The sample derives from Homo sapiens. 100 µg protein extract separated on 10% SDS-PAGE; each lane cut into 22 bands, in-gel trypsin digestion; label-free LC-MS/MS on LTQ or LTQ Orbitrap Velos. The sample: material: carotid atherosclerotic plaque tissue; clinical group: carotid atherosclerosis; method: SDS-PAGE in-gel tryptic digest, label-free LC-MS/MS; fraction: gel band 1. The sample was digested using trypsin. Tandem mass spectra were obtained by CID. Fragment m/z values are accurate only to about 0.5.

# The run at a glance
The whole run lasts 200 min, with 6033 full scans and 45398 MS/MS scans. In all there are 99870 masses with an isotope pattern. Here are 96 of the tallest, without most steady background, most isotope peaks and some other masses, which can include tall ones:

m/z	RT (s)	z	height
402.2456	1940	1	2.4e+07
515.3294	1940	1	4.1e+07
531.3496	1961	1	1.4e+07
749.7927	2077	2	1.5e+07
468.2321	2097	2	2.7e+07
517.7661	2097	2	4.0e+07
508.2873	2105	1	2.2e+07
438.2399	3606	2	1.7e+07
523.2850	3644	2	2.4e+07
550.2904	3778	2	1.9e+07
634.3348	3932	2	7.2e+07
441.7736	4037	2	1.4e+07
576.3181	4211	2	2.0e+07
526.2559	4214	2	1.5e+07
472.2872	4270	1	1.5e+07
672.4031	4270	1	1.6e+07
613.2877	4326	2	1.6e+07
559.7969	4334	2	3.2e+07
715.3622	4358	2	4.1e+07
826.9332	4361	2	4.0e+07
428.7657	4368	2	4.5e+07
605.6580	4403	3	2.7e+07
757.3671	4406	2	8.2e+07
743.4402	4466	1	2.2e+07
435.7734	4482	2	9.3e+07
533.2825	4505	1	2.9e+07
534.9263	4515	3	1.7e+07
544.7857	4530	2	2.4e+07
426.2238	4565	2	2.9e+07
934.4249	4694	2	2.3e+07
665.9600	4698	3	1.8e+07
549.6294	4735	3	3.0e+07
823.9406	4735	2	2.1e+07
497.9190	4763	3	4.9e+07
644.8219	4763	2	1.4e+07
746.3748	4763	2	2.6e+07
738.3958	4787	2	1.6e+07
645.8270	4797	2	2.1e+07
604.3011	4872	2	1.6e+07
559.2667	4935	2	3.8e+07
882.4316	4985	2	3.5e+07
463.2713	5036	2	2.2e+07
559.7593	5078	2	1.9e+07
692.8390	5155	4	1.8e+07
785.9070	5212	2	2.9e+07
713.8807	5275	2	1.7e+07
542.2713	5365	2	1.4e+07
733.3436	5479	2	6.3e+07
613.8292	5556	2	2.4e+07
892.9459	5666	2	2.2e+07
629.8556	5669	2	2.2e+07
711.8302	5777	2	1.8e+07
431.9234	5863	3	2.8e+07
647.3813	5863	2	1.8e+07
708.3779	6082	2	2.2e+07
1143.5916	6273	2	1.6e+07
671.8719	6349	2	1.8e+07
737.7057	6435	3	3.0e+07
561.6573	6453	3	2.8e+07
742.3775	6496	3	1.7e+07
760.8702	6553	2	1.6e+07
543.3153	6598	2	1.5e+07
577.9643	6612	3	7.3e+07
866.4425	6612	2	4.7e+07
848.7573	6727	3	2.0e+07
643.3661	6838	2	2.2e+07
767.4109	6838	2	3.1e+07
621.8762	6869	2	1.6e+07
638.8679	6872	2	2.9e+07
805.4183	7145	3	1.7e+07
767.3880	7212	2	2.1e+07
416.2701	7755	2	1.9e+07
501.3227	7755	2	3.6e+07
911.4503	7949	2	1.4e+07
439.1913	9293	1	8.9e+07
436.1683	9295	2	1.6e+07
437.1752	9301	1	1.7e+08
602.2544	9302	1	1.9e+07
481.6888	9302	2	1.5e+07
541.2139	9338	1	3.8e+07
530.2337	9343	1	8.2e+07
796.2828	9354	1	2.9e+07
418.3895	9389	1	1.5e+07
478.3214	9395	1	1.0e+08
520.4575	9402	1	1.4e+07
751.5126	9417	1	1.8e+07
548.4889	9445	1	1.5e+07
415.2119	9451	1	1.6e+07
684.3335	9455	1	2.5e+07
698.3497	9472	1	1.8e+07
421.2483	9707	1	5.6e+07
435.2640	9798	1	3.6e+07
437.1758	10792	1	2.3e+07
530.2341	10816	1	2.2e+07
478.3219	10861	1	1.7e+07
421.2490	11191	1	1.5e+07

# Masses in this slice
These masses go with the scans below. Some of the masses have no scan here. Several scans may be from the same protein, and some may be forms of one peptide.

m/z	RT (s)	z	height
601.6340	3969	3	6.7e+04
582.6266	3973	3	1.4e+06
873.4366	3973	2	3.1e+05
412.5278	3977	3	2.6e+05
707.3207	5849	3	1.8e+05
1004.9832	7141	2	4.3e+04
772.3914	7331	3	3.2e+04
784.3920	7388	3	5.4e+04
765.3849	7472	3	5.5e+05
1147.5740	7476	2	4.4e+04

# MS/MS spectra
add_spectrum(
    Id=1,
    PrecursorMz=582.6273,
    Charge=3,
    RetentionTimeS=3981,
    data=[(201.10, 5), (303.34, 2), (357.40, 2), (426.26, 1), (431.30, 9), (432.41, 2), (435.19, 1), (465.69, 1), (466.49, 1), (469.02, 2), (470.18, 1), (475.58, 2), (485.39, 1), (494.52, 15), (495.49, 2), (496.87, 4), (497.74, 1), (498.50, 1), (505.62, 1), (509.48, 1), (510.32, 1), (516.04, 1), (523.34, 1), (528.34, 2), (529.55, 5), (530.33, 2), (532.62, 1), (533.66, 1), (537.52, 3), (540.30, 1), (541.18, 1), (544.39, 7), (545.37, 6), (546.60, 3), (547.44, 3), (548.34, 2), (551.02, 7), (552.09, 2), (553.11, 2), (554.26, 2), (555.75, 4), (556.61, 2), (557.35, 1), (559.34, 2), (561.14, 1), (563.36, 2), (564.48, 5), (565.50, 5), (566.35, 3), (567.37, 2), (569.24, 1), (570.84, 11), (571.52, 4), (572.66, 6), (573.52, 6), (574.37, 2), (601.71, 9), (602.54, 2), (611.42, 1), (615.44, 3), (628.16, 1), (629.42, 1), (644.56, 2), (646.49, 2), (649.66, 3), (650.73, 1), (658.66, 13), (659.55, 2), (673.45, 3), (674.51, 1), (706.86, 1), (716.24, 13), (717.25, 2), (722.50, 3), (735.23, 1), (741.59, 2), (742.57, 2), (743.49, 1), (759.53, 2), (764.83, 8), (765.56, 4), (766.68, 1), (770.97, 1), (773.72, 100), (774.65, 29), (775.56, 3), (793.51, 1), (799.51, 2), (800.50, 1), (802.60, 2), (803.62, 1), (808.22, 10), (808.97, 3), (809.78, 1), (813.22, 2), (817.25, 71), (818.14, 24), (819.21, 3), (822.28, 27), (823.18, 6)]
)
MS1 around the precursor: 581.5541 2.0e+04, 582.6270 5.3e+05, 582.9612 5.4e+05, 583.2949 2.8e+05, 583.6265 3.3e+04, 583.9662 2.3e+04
Top hit: LSDDNTIGKEEIQQR
Confidence in the match: 99%
Source protein: Spectrin alpha chain, non-erythrocytic 1 (SPTAN1, Q13813)
Annotation: y13++ 773.72, y14++ 817.25, y8++ 494.52, y12++ 716.24, y11++ or b12++ 658.66, y14-H2O++ 808.22, y10++ or b11++ 601.71, y3 or b4 431.30, y13-H2O++ or y13-NH3++ 764.83, y4 544.39, y9++ 551.02, b2 201.10, b10++ 537.52, b13++ 722.50, y5 673.45, y6 802.60, y6 M+1 803.62, y5 M+1 674.51

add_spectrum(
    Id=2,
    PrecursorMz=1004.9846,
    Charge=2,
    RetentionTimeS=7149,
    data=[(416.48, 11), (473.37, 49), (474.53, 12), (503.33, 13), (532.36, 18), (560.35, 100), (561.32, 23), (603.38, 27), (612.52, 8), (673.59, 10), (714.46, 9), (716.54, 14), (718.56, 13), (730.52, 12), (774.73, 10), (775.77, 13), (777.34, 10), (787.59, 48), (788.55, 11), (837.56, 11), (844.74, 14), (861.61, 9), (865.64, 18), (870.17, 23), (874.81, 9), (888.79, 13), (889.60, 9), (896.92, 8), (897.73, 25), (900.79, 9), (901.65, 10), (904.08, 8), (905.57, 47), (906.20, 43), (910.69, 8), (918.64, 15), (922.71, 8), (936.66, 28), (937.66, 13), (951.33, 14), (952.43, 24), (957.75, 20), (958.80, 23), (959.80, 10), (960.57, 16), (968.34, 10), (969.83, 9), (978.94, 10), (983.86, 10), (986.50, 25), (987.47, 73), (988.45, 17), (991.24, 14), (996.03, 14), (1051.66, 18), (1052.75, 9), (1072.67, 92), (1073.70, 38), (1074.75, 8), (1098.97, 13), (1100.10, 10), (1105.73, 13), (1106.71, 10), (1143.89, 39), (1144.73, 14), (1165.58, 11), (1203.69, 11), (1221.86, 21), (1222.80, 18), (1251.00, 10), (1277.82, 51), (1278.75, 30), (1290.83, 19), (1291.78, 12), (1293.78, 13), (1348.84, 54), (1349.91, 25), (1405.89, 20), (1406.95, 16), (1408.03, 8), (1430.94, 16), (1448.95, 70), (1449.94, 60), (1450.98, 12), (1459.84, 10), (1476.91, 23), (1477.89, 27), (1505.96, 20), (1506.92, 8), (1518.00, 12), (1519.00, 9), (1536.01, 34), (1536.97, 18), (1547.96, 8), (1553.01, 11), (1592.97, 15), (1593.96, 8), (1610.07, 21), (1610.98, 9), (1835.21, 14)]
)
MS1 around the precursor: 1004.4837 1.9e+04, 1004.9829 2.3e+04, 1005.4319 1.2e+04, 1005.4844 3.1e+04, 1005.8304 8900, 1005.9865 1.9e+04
Top hit: SSLSSAQAD(+57.02)FNQLAELDR
Confidence in the match: 75%
Source protein: Spectrin alpha chain, non-erythrocytic 1 (SPTAN1, Q13813), if the peptide is right
Annotation: y11 1348.84, y10 1277.82, y10 M+1 1278.75, y5 603.38, b14 1477.89, y11 M+1 1349.91, y8 958.80, y12 1476.91, y4 532.36, b10 1051.66, precursor-H2O++ 996.03, y7 844.74, y6 716.54, b12 1293.78, y9 1105.73, y8 M+1 959.80, y9 M+1 1106.71, b14-H2O or y12-NH3 1459.84, y13++ 774.73, b8-H2O 714.46, b10 M+1 1052.75, y15++ 861.61, y13 1547.96

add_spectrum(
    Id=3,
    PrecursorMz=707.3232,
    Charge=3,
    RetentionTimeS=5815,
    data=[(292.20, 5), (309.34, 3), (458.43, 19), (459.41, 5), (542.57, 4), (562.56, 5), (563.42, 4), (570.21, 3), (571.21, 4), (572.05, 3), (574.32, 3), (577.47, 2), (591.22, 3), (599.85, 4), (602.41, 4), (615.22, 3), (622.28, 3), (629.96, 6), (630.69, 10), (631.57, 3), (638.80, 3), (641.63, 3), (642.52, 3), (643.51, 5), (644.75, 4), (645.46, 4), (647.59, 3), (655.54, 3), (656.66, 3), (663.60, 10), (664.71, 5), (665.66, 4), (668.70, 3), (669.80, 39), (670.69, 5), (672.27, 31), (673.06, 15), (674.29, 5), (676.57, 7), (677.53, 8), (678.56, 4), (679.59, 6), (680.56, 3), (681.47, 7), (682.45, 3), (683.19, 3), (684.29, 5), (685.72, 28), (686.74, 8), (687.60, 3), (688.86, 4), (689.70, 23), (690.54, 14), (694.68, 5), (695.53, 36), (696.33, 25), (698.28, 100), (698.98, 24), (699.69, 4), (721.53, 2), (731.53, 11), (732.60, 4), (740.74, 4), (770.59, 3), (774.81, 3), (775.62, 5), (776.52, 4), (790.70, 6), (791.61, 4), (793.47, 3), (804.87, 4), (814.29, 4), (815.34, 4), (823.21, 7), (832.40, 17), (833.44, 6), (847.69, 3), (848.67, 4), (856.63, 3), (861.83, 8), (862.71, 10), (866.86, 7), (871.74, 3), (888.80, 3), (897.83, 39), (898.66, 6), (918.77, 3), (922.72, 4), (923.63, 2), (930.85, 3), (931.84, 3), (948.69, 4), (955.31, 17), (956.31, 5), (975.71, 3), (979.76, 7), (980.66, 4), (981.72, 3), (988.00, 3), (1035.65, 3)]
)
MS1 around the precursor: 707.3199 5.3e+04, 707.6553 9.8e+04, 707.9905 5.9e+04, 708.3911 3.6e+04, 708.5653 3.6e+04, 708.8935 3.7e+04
Top hit: NPDADKGPWC(+57.02)FTTD(+57.02)PSVR
Confidence in the match: 75%
Source protein: Plasminogen (PLG, P00747), if the peptide is right
Annotation: b7 698.28, y17+++ 669.80, y15++ 897.83, b12++ 695.53, y4 458.43, y16++ 955.31, y6 731.53, y10++ 663.60, y5 630.69, y4 M+1 459.41, y6 M+1 732.60, y5 M+1 631.57

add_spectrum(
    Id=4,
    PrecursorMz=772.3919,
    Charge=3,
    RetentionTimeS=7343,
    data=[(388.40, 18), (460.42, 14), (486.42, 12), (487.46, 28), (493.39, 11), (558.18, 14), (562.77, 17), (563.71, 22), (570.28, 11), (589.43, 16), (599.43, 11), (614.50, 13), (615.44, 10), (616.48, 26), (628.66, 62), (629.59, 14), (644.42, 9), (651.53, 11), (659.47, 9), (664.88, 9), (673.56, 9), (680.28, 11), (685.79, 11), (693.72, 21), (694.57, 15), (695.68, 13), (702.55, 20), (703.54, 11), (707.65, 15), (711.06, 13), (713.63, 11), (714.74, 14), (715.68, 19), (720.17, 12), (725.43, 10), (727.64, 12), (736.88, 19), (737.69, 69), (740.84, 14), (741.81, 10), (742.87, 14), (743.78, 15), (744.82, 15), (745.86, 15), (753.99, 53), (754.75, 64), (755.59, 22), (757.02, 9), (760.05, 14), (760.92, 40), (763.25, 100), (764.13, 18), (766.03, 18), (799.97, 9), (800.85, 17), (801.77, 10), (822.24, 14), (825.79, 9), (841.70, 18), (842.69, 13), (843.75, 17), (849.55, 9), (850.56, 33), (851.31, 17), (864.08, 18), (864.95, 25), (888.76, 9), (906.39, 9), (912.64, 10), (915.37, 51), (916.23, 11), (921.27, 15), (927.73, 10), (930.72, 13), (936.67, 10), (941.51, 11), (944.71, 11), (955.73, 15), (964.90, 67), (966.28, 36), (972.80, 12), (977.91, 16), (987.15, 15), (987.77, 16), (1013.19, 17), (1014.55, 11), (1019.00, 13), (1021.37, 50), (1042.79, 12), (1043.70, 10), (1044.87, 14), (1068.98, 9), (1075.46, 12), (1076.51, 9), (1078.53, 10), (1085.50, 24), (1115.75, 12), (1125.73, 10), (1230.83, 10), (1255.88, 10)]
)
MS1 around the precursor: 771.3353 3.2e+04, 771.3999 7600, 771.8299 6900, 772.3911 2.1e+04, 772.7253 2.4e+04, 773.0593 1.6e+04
Top hit: EAALTSEEVGAD(+57.02)LEQVEVLQK
Confidence in the match: 40%
Runners-up: EAALTSEE(+57.02)VGADLEQVEVLQK [15%]; EAALTSE(+57.02)EVGADLEQVEVLQK [10%]
Same sequence; the site is what is uncertain.
Source protein: Spectrin alpha chain, non-erythrocytic 1 (SPTAN1, Q13813), if the peptide is right
Annotation, taking the likeliest candidate: b18++ 964.90, b17++ or y16++ 915.37, b19++ 1021.37, y17++ 966.28, b16++ 850.56, y4 487.46, y5 616.48, y12++ 693.72, b7 702.55, y6 715.68, y3 388.40, y7 843.75, b5 486.42, y8 972.80, b7 M+1 703.54

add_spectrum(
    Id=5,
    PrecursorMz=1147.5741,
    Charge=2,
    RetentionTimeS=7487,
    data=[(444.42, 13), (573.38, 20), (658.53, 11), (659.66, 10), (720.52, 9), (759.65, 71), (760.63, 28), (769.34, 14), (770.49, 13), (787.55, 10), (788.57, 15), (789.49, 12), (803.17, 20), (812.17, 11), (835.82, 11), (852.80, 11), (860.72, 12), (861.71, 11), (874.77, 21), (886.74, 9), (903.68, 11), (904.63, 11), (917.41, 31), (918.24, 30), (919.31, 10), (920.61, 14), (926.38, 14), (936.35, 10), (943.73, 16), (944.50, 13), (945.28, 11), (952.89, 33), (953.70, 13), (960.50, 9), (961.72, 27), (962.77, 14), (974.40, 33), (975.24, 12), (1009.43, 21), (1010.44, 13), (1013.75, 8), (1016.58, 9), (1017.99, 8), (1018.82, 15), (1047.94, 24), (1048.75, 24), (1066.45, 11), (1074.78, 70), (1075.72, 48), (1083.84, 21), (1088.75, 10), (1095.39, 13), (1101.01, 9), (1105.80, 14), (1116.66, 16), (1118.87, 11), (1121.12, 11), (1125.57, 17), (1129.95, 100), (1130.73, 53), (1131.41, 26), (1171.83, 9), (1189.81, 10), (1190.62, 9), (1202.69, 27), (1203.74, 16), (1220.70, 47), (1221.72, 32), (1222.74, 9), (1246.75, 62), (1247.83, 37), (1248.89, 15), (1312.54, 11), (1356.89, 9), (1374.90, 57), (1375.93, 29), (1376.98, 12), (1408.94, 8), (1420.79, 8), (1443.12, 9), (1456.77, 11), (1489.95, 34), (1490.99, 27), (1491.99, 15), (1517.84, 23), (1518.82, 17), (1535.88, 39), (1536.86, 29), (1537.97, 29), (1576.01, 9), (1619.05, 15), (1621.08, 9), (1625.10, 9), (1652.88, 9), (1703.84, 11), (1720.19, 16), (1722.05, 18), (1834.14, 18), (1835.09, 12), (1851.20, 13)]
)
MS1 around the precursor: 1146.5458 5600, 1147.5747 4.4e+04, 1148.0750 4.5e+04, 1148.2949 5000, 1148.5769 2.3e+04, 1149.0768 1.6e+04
Top hit: EAFLNTEDKGDSLDSVEALIK
Confidence in the match: 99%
Source protein: Spectrin alpha chain, non-erythrocytic 1 (SPTAN1, Q13813)
Annotation: y7 759.65, y10 1074.78, y12 1246.75, y13 1374.90, y10 M+1 1075.72, b11 1220.70, b14 1535.88, y12 M+1 1247.83, y14 1489.95, y18++ 974.40, b11 M+1 1221.72, b14 M+1 1536.86, y13 M+1 1375.93, y7 M+1 760.63, b11-H2O 1202.69, y14 M+1 1490.99, b9 1048.75, y19++ 1047.94, b14-H2O 1517.84, y8 874.77, y5 573.38, y17 1834.14, b16 1722.05, b11-H2O M+1 1203.74, b7-NH3 788.57, y15 1619.05, b8 920.61, b10 1105.80, y4 444.42, y16++ 860.72, y17 M+1 1835.09, b16-H2O 1703.84, b6-H2O 658.53, b7-H2O 787.55, y11 1189.81, y13-H2O 1356.89, y11 M+1 1190.62, b13 1420.79

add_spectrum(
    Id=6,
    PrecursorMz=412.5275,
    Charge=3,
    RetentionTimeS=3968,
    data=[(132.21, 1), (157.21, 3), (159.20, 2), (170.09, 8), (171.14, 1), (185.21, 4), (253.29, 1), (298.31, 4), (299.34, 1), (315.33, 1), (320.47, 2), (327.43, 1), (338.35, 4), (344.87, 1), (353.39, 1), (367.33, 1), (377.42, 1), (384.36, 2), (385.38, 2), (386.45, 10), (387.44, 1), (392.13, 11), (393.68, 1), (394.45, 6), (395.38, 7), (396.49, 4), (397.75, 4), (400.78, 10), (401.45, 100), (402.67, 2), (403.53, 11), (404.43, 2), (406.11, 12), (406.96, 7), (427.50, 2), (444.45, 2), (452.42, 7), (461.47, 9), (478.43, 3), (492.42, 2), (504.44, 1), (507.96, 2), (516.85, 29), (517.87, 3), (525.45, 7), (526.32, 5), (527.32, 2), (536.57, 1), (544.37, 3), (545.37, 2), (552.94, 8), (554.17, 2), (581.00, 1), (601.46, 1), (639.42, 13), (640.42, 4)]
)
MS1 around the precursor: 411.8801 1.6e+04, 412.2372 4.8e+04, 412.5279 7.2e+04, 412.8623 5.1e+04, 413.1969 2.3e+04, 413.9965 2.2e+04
Top hit: unidentified

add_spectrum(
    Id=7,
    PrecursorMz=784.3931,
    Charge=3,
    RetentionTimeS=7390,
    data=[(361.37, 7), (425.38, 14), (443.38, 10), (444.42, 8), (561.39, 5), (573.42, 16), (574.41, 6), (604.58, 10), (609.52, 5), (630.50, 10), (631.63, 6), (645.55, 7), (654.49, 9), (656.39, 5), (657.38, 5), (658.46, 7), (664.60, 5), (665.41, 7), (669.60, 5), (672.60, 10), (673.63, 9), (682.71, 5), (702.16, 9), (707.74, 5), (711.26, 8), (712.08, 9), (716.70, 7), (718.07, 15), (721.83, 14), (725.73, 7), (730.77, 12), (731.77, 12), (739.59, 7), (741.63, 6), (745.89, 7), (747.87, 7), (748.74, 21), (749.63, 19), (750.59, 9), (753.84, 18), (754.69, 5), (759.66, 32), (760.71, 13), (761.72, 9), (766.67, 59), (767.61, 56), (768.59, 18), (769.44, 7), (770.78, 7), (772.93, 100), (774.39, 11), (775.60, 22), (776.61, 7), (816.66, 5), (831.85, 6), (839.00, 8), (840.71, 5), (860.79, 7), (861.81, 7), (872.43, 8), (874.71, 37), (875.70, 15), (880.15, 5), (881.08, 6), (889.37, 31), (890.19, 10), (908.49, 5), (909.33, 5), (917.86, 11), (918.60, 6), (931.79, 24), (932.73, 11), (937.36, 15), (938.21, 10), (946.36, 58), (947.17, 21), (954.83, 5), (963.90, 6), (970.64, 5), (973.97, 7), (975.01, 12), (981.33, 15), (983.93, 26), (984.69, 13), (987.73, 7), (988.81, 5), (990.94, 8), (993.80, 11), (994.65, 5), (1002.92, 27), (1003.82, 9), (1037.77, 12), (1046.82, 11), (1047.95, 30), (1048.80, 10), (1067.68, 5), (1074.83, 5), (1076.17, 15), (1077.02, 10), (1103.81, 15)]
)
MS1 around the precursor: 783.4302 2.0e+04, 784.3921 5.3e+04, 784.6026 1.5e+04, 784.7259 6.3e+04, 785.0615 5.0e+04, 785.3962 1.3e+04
Top hit: not identified

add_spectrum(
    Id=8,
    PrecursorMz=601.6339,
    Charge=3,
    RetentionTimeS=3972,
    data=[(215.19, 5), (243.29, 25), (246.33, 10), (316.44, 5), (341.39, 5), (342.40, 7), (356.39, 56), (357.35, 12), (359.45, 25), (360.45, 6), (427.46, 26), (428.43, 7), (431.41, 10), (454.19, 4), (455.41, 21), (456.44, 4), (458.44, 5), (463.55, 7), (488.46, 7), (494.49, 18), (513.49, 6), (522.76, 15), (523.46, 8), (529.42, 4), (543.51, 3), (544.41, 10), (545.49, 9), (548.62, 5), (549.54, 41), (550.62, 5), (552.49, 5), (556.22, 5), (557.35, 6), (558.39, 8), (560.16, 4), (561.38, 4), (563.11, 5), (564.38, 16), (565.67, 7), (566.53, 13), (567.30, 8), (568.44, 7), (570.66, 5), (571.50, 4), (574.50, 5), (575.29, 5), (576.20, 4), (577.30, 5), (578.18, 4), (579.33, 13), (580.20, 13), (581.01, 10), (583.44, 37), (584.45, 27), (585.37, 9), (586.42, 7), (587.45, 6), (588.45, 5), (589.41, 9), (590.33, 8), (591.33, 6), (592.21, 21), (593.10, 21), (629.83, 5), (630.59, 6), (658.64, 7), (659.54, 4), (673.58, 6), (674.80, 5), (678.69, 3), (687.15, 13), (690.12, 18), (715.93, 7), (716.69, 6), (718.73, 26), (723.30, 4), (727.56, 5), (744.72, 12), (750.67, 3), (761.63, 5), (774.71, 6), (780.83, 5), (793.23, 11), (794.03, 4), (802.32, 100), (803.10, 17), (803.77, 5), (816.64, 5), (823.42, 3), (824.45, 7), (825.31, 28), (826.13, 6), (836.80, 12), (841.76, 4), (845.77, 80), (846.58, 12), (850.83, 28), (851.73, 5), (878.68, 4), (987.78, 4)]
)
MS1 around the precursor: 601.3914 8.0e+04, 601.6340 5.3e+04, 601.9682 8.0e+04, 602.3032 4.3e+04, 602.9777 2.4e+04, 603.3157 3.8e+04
Relative to scan 1, the neutral mass is about 57.02 Da heavier. Recurring here: that scan's y4. Moved by the same mass, divided by the ion's charge: scan 1's y8++ to 522.76, y9++ to 579.33, y12++ to 744.72, y13++ to 802.32, y14++ to 845.77.
Top hit: LSDDNTIGKE(+57.02)EIQQR
Confidence in the match: 50%
Runners-up: LSD(+57.02)DNTIGKEEIQQR [5%]; LSDDNTIGKEE(+57.02)IQQR [5%]; LSDDNTIGK(+57.02)EEIQQR [5%]
Same sequence; the site is what is uncertain.
Source protein: Spectrin alpha chain, non-erythrocytic 1 (SPTAN1, Q13813), if the peptide is right
Annotation, taking the likeliest candidate: y13++ 802.32, y14++ 845.77, y7++ 494.49, y8++ 522.76, y11++ or b12++ 687.15, y9++ 579.33, y12++ 744.72, y3 or b4 431.41, y4 544.41

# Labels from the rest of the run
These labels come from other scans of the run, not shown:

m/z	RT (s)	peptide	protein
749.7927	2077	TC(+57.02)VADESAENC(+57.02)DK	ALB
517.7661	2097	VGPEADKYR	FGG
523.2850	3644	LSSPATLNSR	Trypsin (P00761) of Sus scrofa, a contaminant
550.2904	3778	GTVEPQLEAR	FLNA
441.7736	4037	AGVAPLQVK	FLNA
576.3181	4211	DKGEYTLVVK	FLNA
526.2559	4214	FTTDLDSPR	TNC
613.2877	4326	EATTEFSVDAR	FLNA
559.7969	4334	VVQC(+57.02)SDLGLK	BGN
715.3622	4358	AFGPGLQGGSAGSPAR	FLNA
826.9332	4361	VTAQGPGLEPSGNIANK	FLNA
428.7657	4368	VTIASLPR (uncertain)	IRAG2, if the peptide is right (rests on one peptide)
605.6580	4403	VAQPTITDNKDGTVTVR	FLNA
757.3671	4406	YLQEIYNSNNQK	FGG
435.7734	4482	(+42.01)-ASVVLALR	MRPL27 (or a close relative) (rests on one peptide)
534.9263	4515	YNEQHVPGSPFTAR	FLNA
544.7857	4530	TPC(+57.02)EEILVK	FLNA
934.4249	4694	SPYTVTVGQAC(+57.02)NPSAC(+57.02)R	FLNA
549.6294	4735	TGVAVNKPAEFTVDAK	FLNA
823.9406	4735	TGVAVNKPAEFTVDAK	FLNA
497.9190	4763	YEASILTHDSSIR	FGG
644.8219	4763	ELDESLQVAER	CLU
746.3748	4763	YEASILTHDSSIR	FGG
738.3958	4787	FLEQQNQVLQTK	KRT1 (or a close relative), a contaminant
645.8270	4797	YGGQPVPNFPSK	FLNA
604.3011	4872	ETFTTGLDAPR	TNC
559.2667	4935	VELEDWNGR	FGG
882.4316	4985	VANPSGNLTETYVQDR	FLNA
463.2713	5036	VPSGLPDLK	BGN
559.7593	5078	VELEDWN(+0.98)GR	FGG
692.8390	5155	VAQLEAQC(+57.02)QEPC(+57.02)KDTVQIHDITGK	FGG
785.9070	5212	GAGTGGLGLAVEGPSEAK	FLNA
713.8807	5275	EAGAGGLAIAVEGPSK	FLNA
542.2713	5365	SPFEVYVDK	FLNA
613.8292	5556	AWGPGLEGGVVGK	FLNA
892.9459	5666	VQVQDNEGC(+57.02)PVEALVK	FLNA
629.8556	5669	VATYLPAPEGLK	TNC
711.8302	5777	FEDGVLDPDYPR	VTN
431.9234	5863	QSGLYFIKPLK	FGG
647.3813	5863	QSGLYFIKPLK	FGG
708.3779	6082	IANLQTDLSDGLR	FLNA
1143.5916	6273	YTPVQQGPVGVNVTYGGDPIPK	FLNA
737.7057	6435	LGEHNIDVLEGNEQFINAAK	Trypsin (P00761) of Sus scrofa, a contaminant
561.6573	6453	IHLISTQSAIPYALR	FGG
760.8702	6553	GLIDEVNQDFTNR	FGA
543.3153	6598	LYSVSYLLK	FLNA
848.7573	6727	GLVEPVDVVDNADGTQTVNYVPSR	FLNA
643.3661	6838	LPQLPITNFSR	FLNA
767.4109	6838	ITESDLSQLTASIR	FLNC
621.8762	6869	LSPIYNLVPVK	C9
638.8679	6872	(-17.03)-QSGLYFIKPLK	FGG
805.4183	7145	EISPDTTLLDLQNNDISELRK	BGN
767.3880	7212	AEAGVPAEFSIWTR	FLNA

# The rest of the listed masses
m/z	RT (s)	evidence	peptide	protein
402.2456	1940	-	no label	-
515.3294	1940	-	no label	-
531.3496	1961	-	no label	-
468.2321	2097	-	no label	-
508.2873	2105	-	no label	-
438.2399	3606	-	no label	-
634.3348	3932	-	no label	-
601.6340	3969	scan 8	LSDDNTIGKE(+57.02)EIQQR (uncertain)	SPTAN1, if the peptide is right
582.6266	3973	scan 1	LSDDNTIGKEEIQQR	SPTAN1
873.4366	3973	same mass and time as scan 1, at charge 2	LSDDNTIGKEEIQQR	SPTAN1
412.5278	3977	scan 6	no label	-
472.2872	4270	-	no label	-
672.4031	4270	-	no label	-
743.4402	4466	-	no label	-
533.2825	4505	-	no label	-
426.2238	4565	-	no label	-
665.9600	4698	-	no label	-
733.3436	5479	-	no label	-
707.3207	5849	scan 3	NPDADKGPWC(+57.02)FTTD(+57.02)PSVR (uncertain)	PLG, if the peptide is right
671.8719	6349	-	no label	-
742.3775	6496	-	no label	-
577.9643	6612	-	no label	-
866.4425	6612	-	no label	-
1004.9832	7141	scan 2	SSLSSAQAD(+57.02)FNQLAELDR (uncertain)	SPTAN1, if the peptide is right
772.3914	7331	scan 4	EAALTSEEVGAD(+57.02)LEQVEVLQK (only a guess)	SPTAN1, if the peptide is right
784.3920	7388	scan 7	no label	-
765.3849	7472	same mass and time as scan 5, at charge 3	EAFLNTEDKGDSLDSVEALIK	SPTAN1
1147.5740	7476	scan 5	EAFLNTEDKGDSLDSVEALIK	SPTAN1
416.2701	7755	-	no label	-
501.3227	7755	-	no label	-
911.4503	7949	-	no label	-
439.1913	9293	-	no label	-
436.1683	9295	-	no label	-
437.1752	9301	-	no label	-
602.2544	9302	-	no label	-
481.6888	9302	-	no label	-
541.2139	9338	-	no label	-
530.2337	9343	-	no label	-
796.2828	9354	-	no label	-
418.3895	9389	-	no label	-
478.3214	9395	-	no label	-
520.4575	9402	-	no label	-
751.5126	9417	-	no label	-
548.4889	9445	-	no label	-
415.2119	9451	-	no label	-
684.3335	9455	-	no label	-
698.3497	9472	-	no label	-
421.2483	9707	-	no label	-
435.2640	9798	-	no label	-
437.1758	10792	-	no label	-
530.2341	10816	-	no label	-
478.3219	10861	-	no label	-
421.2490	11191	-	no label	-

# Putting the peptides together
- Scans 1 and 5: 2 peptides of Spectrin alpha chain, non-erythrocytic 1 (SPTAN1, Q13813). These scans cover residues 1465-1485 and 1830-1844 of its 2472 residues. Scans 2, 4 and 8 may belong here too.